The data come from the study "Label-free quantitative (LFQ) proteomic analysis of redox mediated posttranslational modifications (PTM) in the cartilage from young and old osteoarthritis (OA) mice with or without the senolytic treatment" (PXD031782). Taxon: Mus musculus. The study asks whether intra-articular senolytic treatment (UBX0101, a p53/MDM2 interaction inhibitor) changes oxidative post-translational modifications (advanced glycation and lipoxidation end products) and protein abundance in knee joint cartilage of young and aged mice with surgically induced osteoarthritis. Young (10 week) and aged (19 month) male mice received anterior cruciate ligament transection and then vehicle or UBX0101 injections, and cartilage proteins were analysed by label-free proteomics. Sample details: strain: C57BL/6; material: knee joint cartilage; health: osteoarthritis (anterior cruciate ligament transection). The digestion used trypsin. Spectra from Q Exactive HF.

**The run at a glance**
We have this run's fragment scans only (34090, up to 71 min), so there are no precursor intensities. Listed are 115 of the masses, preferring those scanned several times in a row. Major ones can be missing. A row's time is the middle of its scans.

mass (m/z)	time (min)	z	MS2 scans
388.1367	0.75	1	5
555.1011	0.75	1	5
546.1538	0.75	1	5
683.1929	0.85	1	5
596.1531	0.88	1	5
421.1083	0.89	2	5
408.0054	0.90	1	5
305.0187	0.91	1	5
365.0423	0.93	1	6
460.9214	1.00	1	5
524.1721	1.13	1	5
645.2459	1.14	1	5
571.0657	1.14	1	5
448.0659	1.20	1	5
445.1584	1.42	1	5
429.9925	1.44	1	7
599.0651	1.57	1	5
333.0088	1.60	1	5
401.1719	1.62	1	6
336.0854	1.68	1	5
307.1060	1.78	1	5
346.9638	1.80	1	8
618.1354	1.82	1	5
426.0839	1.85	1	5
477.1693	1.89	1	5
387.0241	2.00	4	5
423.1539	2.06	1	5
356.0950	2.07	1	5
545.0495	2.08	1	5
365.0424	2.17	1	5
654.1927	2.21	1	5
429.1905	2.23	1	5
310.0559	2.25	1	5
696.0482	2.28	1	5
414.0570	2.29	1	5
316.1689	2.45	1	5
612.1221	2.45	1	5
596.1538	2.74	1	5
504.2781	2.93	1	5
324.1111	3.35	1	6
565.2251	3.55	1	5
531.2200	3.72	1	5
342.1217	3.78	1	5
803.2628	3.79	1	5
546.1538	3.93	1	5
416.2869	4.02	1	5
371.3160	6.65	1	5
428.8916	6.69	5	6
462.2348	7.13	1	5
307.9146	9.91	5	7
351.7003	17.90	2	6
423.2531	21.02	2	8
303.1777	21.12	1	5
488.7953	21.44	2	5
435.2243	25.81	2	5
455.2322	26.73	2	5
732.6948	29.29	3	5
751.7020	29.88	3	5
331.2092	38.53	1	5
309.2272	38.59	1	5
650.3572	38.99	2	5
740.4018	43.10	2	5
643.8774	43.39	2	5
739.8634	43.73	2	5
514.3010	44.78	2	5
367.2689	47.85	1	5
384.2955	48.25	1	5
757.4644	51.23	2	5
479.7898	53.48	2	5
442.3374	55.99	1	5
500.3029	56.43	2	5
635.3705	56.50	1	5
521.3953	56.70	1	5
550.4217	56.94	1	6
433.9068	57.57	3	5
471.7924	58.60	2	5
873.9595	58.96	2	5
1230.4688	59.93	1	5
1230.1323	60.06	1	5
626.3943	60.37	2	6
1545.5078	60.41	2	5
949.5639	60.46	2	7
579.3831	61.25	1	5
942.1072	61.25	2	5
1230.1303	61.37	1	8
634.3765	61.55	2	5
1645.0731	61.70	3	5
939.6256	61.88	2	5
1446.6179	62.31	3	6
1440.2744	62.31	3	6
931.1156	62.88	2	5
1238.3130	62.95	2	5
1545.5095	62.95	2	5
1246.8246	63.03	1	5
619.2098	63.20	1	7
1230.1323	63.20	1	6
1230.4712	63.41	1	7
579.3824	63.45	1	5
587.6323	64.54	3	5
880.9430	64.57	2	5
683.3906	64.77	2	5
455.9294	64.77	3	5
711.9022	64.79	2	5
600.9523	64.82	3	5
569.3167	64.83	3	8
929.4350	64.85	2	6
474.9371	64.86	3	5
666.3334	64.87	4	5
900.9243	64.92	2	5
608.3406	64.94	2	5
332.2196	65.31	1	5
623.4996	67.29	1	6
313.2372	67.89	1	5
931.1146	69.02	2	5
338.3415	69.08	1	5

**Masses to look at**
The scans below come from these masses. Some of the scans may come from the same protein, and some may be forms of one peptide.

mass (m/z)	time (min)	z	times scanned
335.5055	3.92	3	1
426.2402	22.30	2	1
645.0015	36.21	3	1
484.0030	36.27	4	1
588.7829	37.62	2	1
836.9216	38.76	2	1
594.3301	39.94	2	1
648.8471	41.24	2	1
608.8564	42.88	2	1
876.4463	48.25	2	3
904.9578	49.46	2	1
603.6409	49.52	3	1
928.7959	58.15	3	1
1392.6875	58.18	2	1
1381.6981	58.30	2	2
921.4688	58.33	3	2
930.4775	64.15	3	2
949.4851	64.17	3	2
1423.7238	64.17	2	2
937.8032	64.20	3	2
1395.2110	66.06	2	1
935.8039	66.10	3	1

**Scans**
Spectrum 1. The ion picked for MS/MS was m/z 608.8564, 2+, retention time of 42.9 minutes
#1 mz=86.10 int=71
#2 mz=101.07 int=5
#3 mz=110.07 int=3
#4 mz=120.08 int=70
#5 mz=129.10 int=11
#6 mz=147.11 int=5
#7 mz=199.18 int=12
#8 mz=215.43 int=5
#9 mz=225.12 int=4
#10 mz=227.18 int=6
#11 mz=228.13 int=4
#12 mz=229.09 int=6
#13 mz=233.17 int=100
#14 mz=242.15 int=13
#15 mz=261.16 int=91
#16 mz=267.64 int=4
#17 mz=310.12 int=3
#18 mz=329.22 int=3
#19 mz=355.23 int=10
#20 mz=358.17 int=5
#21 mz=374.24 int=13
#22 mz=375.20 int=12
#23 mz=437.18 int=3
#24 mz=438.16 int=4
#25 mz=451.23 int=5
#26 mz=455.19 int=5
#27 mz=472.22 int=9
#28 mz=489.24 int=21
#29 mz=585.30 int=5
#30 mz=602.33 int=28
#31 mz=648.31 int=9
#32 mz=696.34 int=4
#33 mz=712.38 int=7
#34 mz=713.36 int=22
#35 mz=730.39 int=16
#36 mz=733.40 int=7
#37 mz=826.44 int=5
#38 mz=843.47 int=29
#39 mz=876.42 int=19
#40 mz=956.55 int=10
Candidates, best first:
1. LFILQLNNNK 99%
Assigned peaks: Imm-L/I at 86.10, Imm-Q at 101.07, Imm-F at 120.08, y1-18 at 129.10, y1 at 147.11, int. IL-28 at 199.18, int. IL at 227.18, int. LN at 228.13, int. NN at 229.09, a2 at 233.17, int. LQ at 242.15, b2 at 261.16, int. ILQ at 355.23, y3-17 at 358.17, b3 at 374.24, y3 at 375.20, y4-17 at 472.22, y4 at 489.24, y5-17 at 585.30, y5 at 602.33, y6-17 at 713.36, y6 at 730.39, y7-17 at 826.44, y7 at 843.47, b8 at 956.55

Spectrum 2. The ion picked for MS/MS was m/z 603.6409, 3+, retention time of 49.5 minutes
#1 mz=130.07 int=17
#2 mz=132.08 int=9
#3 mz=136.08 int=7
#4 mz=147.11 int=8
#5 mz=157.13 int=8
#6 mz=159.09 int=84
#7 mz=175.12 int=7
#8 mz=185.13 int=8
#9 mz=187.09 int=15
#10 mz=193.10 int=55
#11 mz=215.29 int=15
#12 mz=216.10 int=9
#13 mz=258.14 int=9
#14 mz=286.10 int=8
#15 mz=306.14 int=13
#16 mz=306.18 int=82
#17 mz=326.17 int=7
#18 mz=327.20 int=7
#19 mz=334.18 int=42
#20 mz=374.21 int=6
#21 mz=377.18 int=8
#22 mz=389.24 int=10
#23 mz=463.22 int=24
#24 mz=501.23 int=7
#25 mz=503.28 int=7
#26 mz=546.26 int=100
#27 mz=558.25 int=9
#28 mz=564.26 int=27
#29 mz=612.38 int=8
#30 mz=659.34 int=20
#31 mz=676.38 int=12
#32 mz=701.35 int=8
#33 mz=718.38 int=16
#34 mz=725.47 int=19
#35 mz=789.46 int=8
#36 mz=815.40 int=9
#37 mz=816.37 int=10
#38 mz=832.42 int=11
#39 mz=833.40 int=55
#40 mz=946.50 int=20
Candidates, best first:
1. (+57.02)-YLETLWLDNTNLEK 75%
Assigned peaks: Imm-Y at 136.08, y1 at 147.11, Imm-W at 159.09, a1 at 193.10, int. NT at 216.10, y2-18 at 258.14, a2 at 306.18, b2 at 334.18, y3 at 389.24, b3 at 463.22, y4 at 503.28, b4-18 at 546.26, b4 at 564.26, b5-18 at 659.34, y6-17 at 701.35, y6 at 718.38, y7-18 at 815.40, y7-17 at 816.37, y7 at 833.40, y8 at 946.50

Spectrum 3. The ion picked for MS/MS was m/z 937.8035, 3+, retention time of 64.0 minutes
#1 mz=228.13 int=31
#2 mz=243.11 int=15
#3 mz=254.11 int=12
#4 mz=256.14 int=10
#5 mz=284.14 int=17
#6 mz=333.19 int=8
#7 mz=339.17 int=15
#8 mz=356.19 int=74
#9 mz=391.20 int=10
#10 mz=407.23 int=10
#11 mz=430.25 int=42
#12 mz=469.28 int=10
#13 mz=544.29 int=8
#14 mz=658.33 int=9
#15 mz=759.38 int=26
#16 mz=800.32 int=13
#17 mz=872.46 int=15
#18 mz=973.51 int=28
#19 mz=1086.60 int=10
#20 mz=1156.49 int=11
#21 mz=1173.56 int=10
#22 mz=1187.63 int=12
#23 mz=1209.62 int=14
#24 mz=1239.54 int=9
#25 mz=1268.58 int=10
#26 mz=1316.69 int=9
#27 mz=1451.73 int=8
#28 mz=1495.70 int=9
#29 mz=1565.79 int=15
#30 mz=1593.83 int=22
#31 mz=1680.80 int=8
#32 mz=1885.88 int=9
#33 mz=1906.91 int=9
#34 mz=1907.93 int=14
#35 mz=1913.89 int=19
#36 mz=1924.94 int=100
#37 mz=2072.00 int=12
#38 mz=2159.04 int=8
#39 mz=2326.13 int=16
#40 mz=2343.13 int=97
Candidates, best first:
1. LNQLPSSFPFDNLETLTLTNNPWK + a sodium ion in place of a proton (+21.982 Da) (site open) 90%
Assigned peaks: b2 at 228.13, int. NQ at 243.11, int. PW-28 at 256.14, int. PW at 284.14, y2 at 333.19, b3-17 at 339.17, b3 at 356.19, y3 at 430.25, b4 at 469.28, y4 at 544.29, y5 at 658.33, y6 at 759.38, y7 at 872.46, y8 at 973.51, y9 at 1086.60, y10 at 1187.63, b11 at 1268.58, y11 at 1316.69, b13 at 1495.70, y14 at 1680.80, y16-18 at 1906.91, y16-17 at 1907.93, y16 at 1924.94, y17 at 2072.00, y18 at 2159.04, y20-17 at 2326.13, y20 at 2343.13

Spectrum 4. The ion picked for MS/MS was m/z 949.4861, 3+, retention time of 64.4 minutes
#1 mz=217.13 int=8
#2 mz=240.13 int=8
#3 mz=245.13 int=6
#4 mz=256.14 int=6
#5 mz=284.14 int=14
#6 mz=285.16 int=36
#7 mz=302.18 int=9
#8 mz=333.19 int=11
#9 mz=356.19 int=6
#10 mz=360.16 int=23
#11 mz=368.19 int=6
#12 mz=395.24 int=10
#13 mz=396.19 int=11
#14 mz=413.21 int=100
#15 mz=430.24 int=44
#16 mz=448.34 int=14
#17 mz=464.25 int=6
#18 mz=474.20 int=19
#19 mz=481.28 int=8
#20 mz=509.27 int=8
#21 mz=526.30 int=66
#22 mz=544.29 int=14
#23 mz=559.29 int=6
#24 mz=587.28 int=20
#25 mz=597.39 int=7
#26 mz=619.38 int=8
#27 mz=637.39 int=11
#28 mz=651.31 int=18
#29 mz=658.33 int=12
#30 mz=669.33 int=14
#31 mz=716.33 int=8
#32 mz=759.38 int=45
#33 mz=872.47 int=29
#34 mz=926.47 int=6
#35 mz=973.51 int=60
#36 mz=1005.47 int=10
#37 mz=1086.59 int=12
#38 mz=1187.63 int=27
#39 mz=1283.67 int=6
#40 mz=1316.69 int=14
Compared with scan 3, the neutral mass is about 35.05 Da heavier. The peaks in common include scan 3's y4, y5, y6, y7, y8, y9, y10 and y11.
Candidates, best first:
1. (+57.02)-LNQLPSSFPFDNLETLTLTNNPWK 70%
Assigned peaks: int. FP-28 at 217.13, int. FP at 245.13, int. PW-28 at 256.14, int. PW at 284.14, b2 at 285.16, y2 at 333.19, int. NQL at 356.19, int. PFD at 360.16, b3-17 at 396.19, b3 at 413.21, y3 at 430.24, int. PFDN at 474.20, b4-17 at 509.27, b4 at 526.30, y4 at 544.29, int. PFDNL at 587.28, y5 at 658.33, int. PFDNLE at 716.33, y6 at 759.38, y7 at 872.47, b8-18 at 926.47, y8 at 973.51, y9 at 1086.59, y10 at 1187.63, y11 at 1316.69

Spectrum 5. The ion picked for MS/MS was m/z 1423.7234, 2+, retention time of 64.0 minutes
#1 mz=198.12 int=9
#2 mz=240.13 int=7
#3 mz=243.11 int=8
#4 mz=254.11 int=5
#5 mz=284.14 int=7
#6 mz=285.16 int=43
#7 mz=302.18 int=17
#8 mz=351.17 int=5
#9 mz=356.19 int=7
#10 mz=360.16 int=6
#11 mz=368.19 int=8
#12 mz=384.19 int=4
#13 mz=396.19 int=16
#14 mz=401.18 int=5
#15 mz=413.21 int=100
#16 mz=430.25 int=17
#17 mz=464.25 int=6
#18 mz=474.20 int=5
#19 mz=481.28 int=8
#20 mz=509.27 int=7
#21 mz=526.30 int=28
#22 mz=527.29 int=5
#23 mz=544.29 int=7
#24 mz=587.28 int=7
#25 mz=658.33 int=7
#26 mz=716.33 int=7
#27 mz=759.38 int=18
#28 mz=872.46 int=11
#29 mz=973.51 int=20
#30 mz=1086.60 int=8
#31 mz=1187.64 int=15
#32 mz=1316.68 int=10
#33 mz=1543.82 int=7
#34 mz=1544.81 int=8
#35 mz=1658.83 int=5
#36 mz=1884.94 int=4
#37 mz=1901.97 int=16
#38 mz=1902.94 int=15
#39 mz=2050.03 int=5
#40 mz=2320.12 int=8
Against scan 3, this peptide measures about 35.04 Da heavier. Shared peaks include that scan's y4, y5, y6, y7, y8, y9, y10 and y11.
Candidates, best first:
1. (+57.02)-LNQLPSSFPFDNLETLTLTNNPWK 70%
Assigned peaks: int. NQ at 243.11, int. PW at 284.14, b2 at 285.16, int. NQL at 356.19, int. PFD at 360.16, b3-17 at 396.19, b3 at 413.21, y3 at 430.25, int. PFDN at 474.20, b4-17 at 509.27, b4 at 526.30, y4 at 544.29, int. PFDNL at 587.28, y5 at 658.33, int. PFDNLE at 716.33, y6 at 759.38, y7 at 872.46, y8 at 973.51, y9 at 1086.60, y10 at 1187.64, y11 at 1316.68, y13 at 1543.82, y14 at 1658.83, y16-18 at 1884.94, y17 at 2050.03

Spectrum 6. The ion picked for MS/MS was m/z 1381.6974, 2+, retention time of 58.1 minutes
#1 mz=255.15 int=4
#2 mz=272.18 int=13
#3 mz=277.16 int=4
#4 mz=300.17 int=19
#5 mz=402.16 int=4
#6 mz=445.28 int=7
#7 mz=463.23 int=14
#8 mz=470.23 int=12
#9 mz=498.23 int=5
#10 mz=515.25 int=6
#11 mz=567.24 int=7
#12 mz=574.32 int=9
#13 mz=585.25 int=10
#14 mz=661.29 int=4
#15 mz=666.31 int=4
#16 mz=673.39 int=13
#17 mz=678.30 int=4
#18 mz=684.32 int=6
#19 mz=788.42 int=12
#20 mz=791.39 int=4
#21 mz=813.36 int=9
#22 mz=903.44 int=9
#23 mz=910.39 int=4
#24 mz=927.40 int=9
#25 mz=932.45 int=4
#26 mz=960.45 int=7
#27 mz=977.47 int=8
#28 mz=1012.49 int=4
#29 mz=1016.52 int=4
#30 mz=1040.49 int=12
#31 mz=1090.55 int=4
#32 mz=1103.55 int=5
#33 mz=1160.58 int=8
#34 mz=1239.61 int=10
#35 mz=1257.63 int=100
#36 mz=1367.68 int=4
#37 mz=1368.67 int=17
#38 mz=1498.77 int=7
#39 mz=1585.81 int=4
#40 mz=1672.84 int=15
Candidates, best first:
1. WLYLSENALSSLQPGSLDDVENLAK 99%
Assigned peaks: a2 at 272.18, int. LY at 277.16, b2 at 300.17, int. SENA at 402.16, y4 at 445.28, b3 at 463.23, int. PGSLD at 470.23, y5 at 574.32, int. PGSLDD at 585.25, y6 at 673.39, y7 at 788.42, y8 at 903.44, b8-17 at 960.45, b8 at 977.47, y9 at 1016.52, b9 at 1090.55, y10 at 1103.55, y11 at 1160.58, y12 at 1257.63, y13-18 at 1367.68, y13-17 at 1368.67, y14 at 1498.77, y15 at 1585.81, y16 at 1672.84

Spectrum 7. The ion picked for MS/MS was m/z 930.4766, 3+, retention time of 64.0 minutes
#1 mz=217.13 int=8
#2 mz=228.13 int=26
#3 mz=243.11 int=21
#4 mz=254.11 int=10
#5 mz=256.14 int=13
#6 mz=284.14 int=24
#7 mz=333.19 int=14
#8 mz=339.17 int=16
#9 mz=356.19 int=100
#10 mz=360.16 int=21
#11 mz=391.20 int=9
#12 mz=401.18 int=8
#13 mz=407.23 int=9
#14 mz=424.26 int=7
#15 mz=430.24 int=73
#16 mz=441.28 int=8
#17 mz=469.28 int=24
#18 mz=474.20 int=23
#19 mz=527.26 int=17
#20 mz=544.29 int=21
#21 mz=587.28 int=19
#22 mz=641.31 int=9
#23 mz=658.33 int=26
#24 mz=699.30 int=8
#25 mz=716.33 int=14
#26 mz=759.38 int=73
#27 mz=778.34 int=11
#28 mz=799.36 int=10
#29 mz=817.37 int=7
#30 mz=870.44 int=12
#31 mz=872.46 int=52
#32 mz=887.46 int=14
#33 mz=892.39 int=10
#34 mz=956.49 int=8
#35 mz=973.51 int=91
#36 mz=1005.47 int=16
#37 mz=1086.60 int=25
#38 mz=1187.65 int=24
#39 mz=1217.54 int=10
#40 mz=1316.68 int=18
Relative to scan 3, the neutral mass is about 21.98 Da lighter. Recurring here: that scan's y4, y5, y6, y7, y8, y9, y10 and y11.
Candidates, best first:
1. LNQLPSSFPFDNLETLTLTNNPWK 99%
Assigned peaks: b2 at 228.13, int. NQ at 243.11, int. PW-28 at 256.14, int. PW at 284.14, y2 at 333.19, b3-17 at 339.17, b3 at 356.19, int. PFD at 360.16, y3 at 430.24, a4 at 441.28, b4 at 469.28, int. PFDN at 474.20, y4-17 at 527.26, y4 at 544.29, int. PFDNL at 587.28, y5-17 at 641.31, y5 at 658.33, int. PFDNLE at 716.33, y6 at 759.38, b8-17 at 870.44, y7 at 872.46, b8 at 887.46, y8-17 at 956.49, y8 at 973.51, y9 at 1086.60, y10 at 1187.65, y11 at 1316.68

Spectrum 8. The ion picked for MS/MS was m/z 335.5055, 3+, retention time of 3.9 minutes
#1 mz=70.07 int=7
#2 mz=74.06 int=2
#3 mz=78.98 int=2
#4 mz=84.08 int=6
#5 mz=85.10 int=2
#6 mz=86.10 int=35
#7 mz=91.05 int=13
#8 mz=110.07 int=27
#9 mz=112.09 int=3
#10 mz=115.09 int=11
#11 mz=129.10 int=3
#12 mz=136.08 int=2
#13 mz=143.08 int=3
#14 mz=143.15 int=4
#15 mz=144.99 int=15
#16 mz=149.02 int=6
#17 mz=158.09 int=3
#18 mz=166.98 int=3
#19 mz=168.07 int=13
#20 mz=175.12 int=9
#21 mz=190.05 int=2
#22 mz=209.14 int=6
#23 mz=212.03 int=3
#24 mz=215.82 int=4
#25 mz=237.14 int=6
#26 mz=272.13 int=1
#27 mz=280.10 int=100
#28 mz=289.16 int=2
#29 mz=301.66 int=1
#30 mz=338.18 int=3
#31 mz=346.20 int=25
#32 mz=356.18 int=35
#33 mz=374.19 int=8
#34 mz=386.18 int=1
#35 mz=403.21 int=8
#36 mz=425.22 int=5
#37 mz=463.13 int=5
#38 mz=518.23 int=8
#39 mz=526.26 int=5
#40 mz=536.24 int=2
Candidates, best first:
1. HVHLDNNR 99%
Assigned peaks: Imm-L/I at 86.10, Imm-H at 110.07, Imm-R-17 at 112.09, y1-17 at 158.09, y1 at 175.12, a2 at 209.14, b2 at 237.14, y2-17 at 272.13, y2 at 289.16, b5^2+ at 301.66, a3 at 346.20, b3-18 at 356.18, b3 at 374.19, y3-17 at 386.18, y3 at 403.21, y7-18^2+ at 425.22, y4 at 518.23

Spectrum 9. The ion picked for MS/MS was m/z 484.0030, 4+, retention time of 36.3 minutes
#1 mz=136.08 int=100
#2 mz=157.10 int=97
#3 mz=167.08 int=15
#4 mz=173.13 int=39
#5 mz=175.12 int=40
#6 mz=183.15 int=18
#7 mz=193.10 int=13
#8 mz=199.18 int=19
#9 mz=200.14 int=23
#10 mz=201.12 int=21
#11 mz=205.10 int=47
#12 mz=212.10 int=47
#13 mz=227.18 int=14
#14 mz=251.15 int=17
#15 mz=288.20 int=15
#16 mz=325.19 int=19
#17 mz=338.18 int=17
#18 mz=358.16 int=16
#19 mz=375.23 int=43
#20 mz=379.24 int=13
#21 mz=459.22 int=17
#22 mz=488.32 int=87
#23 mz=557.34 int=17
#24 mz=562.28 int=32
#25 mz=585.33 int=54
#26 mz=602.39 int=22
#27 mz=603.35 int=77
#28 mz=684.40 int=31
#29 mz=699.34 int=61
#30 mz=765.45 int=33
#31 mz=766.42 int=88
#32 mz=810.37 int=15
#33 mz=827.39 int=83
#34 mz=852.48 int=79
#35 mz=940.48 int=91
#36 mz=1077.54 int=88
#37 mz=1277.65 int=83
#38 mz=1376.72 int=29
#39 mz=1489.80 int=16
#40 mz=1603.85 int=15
Candidates, best first:
1. TMPNLVSLHLQHC(+57.02)NIR 99%
Assigned peaks: y1 at 175.12, a2 at 205.10, y2 at 288.20, int. PNL at 325.19, int. SLH at 338.18, y4 at 562.28, y5 at 699.34, y6-17 at 810.37, y6 at 827.39, y7 at 940.48, y8 at 1077.54, y10 at 1277.65, y11 at 1376.72, y12 at 1489.80, y13 at 1603.85

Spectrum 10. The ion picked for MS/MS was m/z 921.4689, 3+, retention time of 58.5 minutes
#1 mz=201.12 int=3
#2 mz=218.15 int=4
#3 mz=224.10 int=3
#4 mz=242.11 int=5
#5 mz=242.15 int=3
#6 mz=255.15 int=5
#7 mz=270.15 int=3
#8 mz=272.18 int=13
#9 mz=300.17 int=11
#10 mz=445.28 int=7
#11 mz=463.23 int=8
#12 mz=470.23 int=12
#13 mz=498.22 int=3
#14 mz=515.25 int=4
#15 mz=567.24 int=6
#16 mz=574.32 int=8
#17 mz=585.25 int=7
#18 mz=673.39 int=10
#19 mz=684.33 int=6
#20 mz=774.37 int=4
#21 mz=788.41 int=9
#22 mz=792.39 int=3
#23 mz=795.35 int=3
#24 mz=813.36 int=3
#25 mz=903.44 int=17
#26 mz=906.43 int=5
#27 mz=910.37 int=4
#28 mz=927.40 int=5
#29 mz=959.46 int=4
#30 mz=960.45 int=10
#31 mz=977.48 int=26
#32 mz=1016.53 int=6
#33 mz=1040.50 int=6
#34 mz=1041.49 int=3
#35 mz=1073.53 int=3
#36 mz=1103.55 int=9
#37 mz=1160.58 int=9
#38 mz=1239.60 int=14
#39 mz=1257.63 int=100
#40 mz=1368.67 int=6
Same neutral mass as scan 6, at another charge and at about the same time. The peaks in common include scan 6's y4, y5, y6, y7, y8, y9, y11 and y12.
Candidates, best first:
1. WLYLSENALSSLQPGSLDDVENLAK 99%
Assigned peaks: y2-17 at 201.12, y2 at 218.15, int. PGS-18 at 224.10, int. PGS at 242.11, int. LQ at 242.15, a2 at 272.18, b2 at 300.17, y4 at 445.28, b3 at 463.23, int. PGSLD at 470.23, y5 at 574.32, int. PGSLDD at 585.25, y6 at 673.39, y7 at 788.41, b6 at 792.39, y8 at 903.44, b8-18 at 959.46, b8-17 at 960.45, b8 at 977.48, y9 at 1016.53, b9-17 at 1073.53, y11 at 1160.58, y12 at 1257.63, y13-17 at 1368.67

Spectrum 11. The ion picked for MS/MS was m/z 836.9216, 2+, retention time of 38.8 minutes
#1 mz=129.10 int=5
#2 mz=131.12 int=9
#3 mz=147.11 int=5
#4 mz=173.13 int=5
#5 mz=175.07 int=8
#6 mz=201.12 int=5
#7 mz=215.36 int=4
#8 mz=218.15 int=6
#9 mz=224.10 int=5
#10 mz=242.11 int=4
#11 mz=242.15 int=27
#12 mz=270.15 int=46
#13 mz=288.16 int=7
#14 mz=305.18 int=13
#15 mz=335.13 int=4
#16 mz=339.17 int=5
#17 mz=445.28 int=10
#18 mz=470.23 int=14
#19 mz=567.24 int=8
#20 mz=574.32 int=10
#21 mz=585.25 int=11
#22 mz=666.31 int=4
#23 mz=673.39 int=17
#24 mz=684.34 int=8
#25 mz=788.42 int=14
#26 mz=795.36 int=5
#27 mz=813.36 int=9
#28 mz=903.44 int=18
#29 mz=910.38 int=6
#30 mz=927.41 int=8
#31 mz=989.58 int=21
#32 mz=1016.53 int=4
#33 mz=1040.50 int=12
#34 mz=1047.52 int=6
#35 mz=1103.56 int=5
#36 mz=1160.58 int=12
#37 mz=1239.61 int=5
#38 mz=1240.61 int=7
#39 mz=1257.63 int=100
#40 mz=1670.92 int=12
Relative to scan 6, this peptide measures about 1089.55 Da lighter. The peaks in common include scan 6's y5, y6, y7, y8, y9, y10, y11 and y12.
Candidates, best first:
1. SSLQPGSLDDVENLAK 99%
Assigned peaks: y1-18 at 129.10, y1 at 147.11, b2 at 175.07, y2-17 at 201.12, y2 at 218.15, int. PGS at 242.11, int. LQ at 242.15, b3-18 at 270.15, b3 at 288.16, y4 at 445.28, int. PGSLD at 470.23, y5 at 574.32, int. PGSLDD at 585.25, y6 at 673.39, y7 at 788.42, y8 at 903.44, y9 at 1016.53, y10 at 1103.56, y11 at 1160.58, y12-18 at 1239.61, y12-17 at 1240.61, y12 at 1257.63

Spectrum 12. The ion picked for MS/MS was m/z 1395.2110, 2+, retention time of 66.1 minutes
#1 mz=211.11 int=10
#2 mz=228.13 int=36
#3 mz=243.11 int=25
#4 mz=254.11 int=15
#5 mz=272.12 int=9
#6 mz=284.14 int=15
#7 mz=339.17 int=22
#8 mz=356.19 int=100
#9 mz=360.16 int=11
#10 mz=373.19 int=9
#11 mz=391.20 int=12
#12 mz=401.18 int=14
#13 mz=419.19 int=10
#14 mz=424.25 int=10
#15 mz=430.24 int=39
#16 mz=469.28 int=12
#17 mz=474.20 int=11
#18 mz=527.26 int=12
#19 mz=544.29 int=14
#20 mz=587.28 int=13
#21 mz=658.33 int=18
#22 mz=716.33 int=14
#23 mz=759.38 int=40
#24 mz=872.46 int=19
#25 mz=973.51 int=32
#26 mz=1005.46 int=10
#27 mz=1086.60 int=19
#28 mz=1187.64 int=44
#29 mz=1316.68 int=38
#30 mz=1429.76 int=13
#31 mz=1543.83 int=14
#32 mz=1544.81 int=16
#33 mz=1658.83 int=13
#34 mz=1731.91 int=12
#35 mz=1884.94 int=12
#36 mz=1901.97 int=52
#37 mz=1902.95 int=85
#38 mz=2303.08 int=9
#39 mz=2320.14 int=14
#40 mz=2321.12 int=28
Same neutral mass as scan 7, at another charge, but 2 min later. Recurring here: scan 7's y4, y5, y6, y7, y8, y9, y10 and y11.
Candidates, best first:
1. LNQLPSSFPFDNLETLTLTNNPWK 99%
Assigned peaks: b2-17 at 211.11, b2 at 228.13, int. NQ at 243.11, int. PSS-18 at 254.11, int. PSS at 272.12, int. PW at 284.14, b3-17 at 339.17, b3 at 356.19, int. PFD at 360.16, int. PSSF at 419.19, y3 at 430.24, b4 at 469.28, int. PFDN at 474.20, y4-17 at 527.26, y4 at 544.29, int. PFDNL at 587.28, y5 at 658.33, int. PFDNLE at 716.33, y6 at 759.38, y7 at 872.46, y8 at 973.51, y9 at 1086.60, y10 at 1187.64, y11 at 1316.68, y12 at 1429.76, y13 at 1543.83, y14 at 1658.83, y16-18 at 1884.94, y16 at 1902.95, y20 at 2321.12

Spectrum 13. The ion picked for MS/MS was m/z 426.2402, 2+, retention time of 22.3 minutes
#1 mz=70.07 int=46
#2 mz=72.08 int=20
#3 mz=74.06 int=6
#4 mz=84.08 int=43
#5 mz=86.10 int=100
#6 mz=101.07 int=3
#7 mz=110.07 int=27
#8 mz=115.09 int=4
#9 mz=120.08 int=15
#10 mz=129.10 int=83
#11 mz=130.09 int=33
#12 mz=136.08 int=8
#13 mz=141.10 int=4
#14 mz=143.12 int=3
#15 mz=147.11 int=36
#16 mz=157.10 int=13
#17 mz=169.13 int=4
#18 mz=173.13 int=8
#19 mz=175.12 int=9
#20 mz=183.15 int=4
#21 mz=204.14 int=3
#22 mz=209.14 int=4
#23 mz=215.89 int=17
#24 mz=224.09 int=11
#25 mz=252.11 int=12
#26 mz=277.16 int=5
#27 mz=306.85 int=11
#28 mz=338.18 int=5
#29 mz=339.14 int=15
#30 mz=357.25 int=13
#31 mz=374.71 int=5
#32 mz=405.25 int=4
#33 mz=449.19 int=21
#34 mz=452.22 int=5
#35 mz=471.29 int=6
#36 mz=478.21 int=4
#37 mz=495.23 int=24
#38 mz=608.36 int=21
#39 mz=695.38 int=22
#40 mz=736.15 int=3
Candidates, best first:
1. (+43.01)-LSHNPLK 85%
Assigned peaks: Imm-P at 70.07, Imm-K-17 at 84.08, Imm-L/I at 86.10, Imm-H at 110.07, a1 at 129.10, y1-17 at 130.09, y1 at 147.11, b1 at 157.10, int. HN at 252.11, int. SHN at 339.14, y3 at 357.25, y4 at 471.29, b4-17 at 478.21, b4 at 495.23, y6 at 695.38

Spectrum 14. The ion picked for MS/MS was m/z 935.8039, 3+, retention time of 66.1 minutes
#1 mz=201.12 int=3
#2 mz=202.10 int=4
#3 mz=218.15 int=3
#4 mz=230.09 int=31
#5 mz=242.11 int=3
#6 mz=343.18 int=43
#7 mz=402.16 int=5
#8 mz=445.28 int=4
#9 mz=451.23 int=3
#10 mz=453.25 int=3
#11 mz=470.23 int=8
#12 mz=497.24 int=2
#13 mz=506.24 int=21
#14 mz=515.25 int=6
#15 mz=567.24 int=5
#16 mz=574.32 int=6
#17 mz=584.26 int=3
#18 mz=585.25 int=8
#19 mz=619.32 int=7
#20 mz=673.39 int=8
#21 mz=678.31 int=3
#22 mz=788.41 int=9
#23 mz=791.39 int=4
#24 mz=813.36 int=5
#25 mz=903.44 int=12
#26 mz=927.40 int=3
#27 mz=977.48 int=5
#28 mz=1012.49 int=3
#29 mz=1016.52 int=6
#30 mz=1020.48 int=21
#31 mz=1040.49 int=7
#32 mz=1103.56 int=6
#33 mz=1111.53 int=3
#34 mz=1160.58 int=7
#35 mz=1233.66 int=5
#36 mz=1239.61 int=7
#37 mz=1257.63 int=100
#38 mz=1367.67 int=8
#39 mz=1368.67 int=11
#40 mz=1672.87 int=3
Against scan 10, the neutral mass is about 43.01 Da heavier. Shared peaks include scan 10's y4, y5, y6, y7, y8, y9, y11 and y12. Moved by the same mass: that scan's b2 to 343.18, b3 to 506.24, b8 to 1020.48.
Candidates, best first:
1. (+43.01)-WLYLSENALSSLQPGSLDDVENLAK 90%
Assigned peaks: y2-17 at 201.12, a1 at 202.10, y2 at 218.15, b1 at 230.09, int. PGS at 242.11, b2 at 343.18, int. SENA at 402.16, y4 at 445.28, int. PGSLD at 470.23, b3 at 506.24, y5 at 574.32, int. PGSLDD at 585.25, b4 at 619.32, y6 at 673.39, y7 at 788.41, y8 at 903.44, y9 at 1016.52, b8 at 1020.48, y10 at 1103.56, y11 at 1160.58, y12 at 1257.63, y13-18 at 1367.67, y13-17 at 1368.67

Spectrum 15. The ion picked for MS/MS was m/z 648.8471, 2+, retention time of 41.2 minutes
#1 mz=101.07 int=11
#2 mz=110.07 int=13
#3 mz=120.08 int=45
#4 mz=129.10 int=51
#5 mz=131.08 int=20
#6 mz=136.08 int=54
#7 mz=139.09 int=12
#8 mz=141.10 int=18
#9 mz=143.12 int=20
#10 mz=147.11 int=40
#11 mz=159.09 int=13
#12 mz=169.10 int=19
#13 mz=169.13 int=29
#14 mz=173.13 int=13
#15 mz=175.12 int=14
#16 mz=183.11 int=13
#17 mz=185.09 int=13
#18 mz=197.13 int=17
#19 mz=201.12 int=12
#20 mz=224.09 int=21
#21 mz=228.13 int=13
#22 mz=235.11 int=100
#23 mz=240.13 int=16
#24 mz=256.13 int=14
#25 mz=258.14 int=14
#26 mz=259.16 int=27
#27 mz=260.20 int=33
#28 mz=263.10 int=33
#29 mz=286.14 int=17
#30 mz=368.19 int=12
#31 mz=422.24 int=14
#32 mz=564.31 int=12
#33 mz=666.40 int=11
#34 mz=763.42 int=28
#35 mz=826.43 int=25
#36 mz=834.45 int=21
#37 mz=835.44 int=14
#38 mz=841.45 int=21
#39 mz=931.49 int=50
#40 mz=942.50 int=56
Candidates, best first:
1. (+57.02)-TPVTGYFVDLK 70%
Assigned peaks: Imm-F at 120.08, y1-18 at 129.10, a1 at 131.08, Imm-Y at 136.08, y1 at 147.11, a2 at 228.13, int. VTG-18 at 240.13, b2 at 256.13, int. VTG at 258.14, y2 at 260.20, y7 at 841.45, y8 at 942.50

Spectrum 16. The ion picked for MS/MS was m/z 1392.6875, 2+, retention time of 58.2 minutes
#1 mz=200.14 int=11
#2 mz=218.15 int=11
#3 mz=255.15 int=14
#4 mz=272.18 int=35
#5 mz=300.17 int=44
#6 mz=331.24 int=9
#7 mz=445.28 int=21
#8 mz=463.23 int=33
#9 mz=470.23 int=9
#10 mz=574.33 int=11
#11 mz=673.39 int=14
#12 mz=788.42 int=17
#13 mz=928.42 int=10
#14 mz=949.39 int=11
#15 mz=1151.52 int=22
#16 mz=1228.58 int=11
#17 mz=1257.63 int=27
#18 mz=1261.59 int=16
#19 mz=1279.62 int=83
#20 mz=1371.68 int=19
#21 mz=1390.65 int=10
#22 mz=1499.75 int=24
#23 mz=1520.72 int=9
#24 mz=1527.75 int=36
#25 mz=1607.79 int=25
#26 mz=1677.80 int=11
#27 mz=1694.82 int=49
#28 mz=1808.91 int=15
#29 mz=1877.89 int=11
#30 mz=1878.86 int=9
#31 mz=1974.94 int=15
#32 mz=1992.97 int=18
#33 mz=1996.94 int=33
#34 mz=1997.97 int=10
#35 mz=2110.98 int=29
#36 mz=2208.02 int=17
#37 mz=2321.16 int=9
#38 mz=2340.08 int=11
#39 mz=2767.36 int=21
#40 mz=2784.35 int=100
Against scan 10, the neutral mass is about 21.98 Da heavier. Shared peaks include scan 10's b2, b3, y2, y4, y5, y6 and y7. Moved by the same mass: scan 10's y12 to 1279.62.
Candidates, best first:
1. WLYLSENALSSLQPGSLDDVENLAK and a sodium ion in place of a proton (+21.982 Da), position not fixed by the fragments 90%
Assigned peaks: y2-18 at 200.14, y2 at 218.15, a2 at 272.18, b2 at 300.17, y3 at 331.24, y4 at 445.28, b3 at 463.23, y5 at 574.33, y6 at 673.39, y7 at 788.42, y12-18 at 1261.59, y12 at 1279.62, y13-17 at 1390.65, y15 at 1607.79, y16-17 at 1677.80, y16 at 1694.82, y19 at 1992.97, b18 at 1996.94, b21 at 2340.08

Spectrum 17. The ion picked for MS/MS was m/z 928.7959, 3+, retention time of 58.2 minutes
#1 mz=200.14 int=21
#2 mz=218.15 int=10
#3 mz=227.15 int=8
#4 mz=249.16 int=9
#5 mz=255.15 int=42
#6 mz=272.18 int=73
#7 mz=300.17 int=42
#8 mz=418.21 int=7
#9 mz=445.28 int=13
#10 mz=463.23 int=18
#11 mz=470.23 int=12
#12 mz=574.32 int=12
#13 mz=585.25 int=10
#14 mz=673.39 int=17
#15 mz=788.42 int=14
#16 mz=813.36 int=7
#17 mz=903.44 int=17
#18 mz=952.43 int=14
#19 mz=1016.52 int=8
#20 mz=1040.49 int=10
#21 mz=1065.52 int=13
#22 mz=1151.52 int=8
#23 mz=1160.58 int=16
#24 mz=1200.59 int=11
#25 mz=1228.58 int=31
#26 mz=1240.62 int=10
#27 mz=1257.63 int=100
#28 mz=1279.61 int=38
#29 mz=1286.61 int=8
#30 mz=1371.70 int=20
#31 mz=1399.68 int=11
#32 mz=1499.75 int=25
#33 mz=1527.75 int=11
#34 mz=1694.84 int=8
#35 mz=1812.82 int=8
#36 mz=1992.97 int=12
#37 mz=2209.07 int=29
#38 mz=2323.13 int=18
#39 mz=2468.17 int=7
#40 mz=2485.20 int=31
Same neutral mass and time as scan 16, whose y2, y4, y5, y6, y7, y12, y16 and y19 are here too. So it is probably the same peptide, though this scan can't settle it alone.
Candidates, best first: unassigned

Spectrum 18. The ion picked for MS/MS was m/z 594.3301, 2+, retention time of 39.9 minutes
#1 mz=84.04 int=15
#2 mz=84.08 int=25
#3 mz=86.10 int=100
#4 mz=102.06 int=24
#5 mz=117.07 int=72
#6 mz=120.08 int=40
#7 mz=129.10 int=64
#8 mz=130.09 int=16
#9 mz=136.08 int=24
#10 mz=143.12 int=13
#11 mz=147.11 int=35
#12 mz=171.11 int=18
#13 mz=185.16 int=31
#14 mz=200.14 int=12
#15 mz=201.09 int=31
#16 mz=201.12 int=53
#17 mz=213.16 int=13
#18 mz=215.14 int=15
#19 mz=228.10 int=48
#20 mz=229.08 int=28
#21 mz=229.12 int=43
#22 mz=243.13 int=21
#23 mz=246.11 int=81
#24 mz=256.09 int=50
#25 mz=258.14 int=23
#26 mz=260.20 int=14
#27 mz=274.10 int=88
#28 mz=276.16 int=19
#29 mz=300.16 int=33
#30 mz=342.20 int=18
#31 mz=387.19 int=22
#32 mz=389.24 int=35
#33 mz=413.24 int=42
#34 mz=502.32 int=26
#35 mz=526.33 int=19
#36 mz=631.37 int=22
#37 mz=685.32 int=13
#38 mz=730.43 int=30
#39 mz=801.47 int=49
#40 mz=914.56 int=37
Candidates, best first:
1. (+57.02)-SELAVEILEK 70%
Assigned peaks: Imm-E-18 at 84.04, Imm-K-17 at 84.08, Imm-L/I at 86.10, Imm-E at 102.06, a1 at 117.07, y1-18 at 129.10, y1-17 at 130.09, int. AV-28 at 143.12, y1 at 147.11, int. AV at 171.11, int. VE-28 at 201.12, int. EL-28 at 215.14, int. VE at 229.12, int. EL at 243.13, a2 at 246.11, b2-18 at 256.09, y2-18 at 258.14, b2 at 274.10, y2 at 276.16, int. AVE at 300.16, int. VEI at 342.20, b3 at 387.19, y3 at 389.24, int. ELAV at 413.24, y4 at 502.32, y5 at 631.37, y6 at 730.43, y7 at 801.47, y8 at 914.56

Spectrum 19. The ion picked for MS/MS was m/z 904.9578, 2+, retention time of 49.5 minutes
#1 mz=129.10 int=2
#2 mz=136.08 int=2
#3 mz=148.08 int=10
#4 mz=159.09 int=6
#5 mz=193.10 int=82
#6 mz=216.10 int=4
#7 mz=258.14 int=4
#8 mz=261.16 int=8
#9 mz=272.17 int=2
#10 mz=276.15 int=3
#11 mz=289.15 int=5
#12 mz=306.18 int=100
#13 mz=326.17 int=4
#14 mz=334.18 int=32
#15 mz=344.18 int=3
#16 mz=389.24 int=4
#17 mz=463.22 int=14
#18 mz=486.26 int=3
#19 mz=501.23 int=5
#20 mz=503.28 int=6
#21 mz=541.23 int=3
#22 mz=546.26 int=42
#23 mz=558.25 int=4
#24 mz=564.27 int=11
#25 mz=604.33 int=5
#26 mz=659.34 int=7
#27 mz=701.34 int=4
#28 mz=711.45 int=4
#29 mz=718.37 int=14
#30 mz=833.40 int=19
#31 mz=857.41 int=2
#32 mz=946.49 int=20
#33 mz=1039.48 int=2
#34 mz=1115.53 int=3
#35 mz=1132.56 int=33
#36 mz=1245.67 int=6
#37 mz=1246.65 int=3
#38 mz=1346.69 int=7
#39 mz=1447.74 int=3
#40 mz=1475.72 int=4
Candidates, best first:
1. (+57.02)-YLETLWLDNTNLEK 75%
Assigned peaks: y1-18 at 129.10, Imm-Y at 136.08, Imm-W at 159.09, a1 at 193.10, int. NT at 216.10, y2-18 at 258.14, y2 at 276.15, a2 at 306.18, int. LET-18 at 326.17, b2 at 334.18, int. LET at 344.18, y3 at 389.24, b3 at 463.22, y4-17 at 486.26, y4 at 503.28, b4-18 at 546.26, b4 at 564.27, y5 at 604.33, b5-18 at 659.34, y6-17 at 701.34, y6 at 718.37, y7 at 833.40, y8 at 946.49, y9-17 at 1115.53, y9 at 1132.56, y11 at 1346.69, y12 at 1475.72

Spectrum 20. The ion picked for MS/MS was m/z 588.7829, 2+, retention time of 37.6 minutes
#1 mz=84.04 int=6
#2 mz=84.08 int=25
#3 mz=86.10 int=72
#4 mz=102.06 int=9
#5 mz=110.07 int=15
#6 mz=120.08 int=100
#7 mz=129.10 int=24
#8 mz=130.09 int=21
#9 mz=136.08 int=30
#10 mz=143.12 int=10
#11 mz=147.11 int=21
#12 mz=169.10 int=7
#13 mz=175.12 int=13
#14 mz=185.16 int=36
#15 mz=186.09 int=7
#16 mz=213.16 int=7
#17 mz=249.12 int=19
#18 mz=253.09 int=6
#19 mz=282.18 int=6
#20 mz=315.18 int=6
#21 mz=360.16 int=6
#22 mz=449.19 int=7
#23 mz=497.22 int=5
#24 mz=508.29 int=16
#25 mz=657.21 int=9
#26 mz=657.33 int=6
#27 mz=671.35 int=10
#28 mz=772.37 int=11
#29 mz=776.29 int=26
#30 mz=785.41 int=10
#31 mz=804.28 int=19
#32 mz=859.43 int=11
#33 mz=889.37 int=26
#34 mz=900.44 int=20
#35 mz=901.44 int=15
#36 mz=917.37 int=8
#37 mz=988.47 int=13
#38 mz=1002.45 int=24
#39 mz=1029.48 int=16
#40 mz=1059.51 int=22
Candidates, best first:
1. FEDENFILK and a sodium ion in place of a proton (+21.982 Da), position not fixed by the fragments 90%
Assigned peaks: Imm-E-18 at 84.04, Imm-K-17 at 84.08, Imm-L/I at 86.10, Imm-E at 102.06, Imm-F at 120.08, y1-18 at 129.10, y1-17 at 130.09, y1 at 147.11, a2 at 249.12, b5 at 657.21, a6 at 776.29, y6 at 785.41, b6 at 804.28, a7 at 889.37, y7 at 900.44, b7 at 917.37, y8 at 1029.48

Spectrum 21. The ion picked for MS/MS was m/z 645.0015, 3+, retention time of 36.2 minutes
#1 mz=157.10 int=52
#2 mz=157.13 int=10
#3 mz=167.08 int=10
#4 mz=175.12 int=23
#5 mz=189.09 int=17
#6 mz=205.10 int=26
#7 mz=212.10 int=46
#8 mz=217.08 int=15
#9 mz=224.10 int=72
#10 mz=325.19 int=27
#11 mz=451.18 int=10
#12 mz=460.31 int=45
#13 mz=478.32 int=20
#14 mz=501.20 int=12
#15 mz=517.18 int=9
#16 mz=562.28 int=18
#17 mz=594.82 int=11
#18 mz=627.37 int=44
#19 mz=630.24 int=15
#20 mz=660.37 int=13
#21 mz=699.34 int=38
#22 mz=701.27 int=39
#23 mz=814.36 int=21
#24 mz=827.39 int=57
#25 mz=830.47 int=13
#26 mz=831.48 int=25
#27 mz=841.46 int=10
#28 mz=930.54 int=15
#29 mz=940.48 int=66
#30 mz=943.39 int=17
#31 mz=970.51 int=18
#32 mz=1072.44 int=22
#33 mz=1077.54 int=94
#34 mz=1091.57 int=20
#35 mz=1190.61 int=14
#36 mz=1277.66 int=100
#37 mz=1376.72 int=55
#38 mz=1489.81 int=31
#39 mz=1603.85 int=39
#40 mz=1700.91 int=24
The same neutral mass as scan 9, at another charge and at about the same time. Shared peaks include that scan's y5, y6, y7, y8, y10, y11, y12 and y13.
Candidates, best first:
1. TMPNLVSLHLQHC(+57.02)NIR 99%
Assigned peaks: y1 at 175.12, a2 at 205.10, int. PN at 212.10, int. PNL at 325.19, y4 at 562.28, y5 at 699.34, y6 at 827.39, y7 at 940.48, y8 at 1077.54, y9 at 1190.61, y10 at 1277.66, y11 at 1376.72, y12 at 1489.81, y13 at 1603.85, y14 at 1700.91

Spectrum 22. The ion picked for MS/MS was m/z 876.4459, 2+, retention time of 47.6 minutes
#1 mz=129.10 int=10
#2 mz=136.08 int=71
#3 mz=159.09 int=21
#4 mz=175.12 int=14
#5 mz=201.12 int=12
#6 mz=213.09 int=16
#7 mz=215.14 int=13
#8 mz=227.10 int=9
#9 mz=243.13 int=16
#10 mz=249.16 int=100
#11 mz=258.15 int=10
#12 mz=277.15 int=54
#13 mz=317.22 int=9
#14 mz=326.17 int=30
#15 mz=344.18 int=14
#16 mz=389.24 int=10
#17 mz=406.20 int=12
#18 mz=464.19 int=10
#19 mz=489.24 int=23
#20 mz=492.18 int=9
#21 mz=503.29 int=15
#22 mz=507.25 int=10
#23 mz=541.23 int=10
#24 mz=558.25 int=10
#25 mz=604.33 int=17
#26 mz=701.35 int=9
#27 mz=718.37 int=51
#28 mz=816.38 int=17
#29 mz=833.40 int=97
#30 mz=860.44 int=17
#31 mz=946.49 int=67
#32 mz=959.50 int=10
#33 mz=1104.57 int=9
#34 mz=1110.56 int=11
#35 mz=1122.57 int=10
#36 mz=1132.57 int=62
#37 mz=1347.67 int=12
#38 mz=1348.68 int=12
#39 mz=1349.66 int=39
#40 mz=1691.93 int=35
Candidates, best first:
1. YLETLWLDNTNLEK 99%
Assigned peaks: y1-18 at 129.10, Imm-Y at 136.08, Imm-W at 159.09, int. TL at 215.14, int. LE at 243.13, a2 at 249.16, y2-18 at 258.15, b2 at 277.15, int. LET-18 at 326.17, int. LET at 344.18, y3 at 389.24, b3 at 406.20, b4-18 at 489.24, y4 at 503.29, b4 at 507.25, y5 at 604.33, y6-17 at 701.35, y6 at 718.37, y7-17 at 816.38, y7 at 833.40, y8 at 946.49, y9 at 1132.57

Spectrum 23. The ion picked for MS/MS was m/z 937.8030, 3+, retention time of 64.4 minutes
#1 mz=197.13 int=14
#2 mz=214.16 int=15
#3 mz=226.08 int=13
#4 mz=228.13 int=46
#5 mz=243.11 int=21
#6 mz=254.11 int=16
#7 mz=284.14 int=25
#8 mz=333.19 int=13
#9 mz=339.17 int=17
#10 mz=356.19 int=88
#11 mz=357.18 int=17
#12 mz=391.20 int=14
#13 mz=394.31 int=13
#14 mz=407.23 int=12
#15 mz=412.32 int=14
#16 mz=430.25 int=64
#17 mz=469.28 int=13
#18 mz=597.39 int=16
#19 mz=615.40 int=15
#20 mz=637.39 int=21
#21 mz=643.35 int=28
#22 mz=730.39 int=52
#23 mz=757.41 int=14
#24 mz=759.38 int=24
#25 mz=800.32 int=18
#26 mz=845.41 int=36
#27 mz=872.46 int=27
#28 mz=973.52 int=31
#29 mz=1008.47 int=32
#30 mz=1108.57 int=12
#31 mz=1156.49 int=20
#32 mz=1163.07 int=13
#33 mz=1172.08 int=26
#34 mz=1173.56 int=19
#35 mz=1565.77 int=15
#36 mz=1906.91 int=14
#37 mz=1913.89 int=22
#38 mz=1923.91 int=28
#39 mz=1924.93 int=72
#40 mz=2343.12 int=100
Candidates, best first:
1. LNQLPSSFPFDNLETLTLTNNPWK, carrying a sodium ion in place of a proton (+21.982 Da) at an undetermined site 40%
Assigned peaks: b2 at 228.13, int. NQ at 243.11, int. PW at 284.14, y2 at 333.19, b3-17 at 339.17, b3 at 356.19, y3 at 430.25, b4 at 469.28, y6 at 759.38, y7 at 872.46, y8 at 973.52, y20-18^2+ at 1163.07, y20^2+ at 1172.08, y13 at 1565.77, y16-18 at 1906.91, y16 at 1924.93, y20 at 2343.12

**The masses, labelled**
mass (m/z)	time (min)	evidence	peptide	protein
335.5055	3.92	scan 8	HVHLDNNR	Chad
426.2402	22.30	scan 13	(+43.01)-LSHNPLK	Chad
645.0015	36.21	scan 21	TMPNLVSLHLQHC(+57.02)NIR	Chad
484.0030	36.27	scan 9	TMPNLVSLHLQHC(+57.02)NIR	Chad
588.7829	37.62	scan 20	FEDENFILK and a sodium ion in place of a proton (+21.982 Da), position not fixed by the fragments	Ppia
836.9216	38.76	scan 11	SSLQPGSLDDVENLAK	Chad
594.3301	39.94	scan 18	(+57.02)-SELAVEILEK (uncertain)	Myom1, if the peptide is right
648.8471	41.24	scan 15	(+57.02)-TPVTGYFVDLK (uncertain)	Myom1, if the peptide is right
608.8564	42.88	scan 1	LFILQLNNNK	Chad
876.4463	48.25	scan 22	YLETLWLDNTNLEK	Chad
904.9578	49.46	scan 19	(+57.02)-YLETLWLDNTNLEK (uncertain)	Chad, if the peptide is right
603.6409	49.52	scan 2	(+57.02)-YLETLWLDNTNLEK (uncertain)	Chad, if the peptide is right
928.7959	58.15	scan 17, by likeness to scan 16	WLYLSENALSSLQPGSLDDVENLAK with a sodium ion in place of a proton (+21.982 Da); the site is not settled	Chad
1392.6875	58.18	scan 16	WLYLSENALSSLQPGSLDDVENLAK and a sodium ion in place of a proton (+21.982 Da), position not fixed by the fragments	Chad
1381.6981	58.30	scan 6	WLYLSENALSSLQPGSLDDVENLAK	Chad
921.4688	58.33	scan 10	WLYLSENALSSLQPGSLDDVENLAK	Chad
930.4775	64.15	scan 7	LNQLPSSFPFDNLETLTLTNNPWK	Chad
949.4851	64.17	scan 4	(+57.02)-LNQLPSSFPFDNLETLTLTNNPWK (uncertain)	Chad, if the peptide is right
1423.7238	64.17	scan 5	(+57.02)-LNQLPSSFPFDNLETLTLTNNPWK (uncertain)	Chad, if the peptide is right
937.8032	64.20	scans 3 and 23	LNQLPSSFPFDNLETLTLTNNPWK with a sodium ion in place of a proton (+21.982 Da); the site is not settled	Chad
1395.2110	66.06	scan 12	LNQLPSSFPFDNLETLTLTNNPWK	Chad
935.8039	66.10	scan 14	(+43.01)-WLYLSENALSSLQPGSLDDVENLAK	Chad

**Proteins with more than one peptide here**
- Scans 1, 3, 6, 7, 8, 9, 10, 11, 12, 13, 14, 16, 21 and 22: 8 peptides of Chondroadherin (Chad, O55226). These scans cover residues 72-87, 148-157, 174-198, 225-231, 244-257 and 271-302 of its 358 residues. Scans 2, 4, 5, 19 and 23 may belong here too.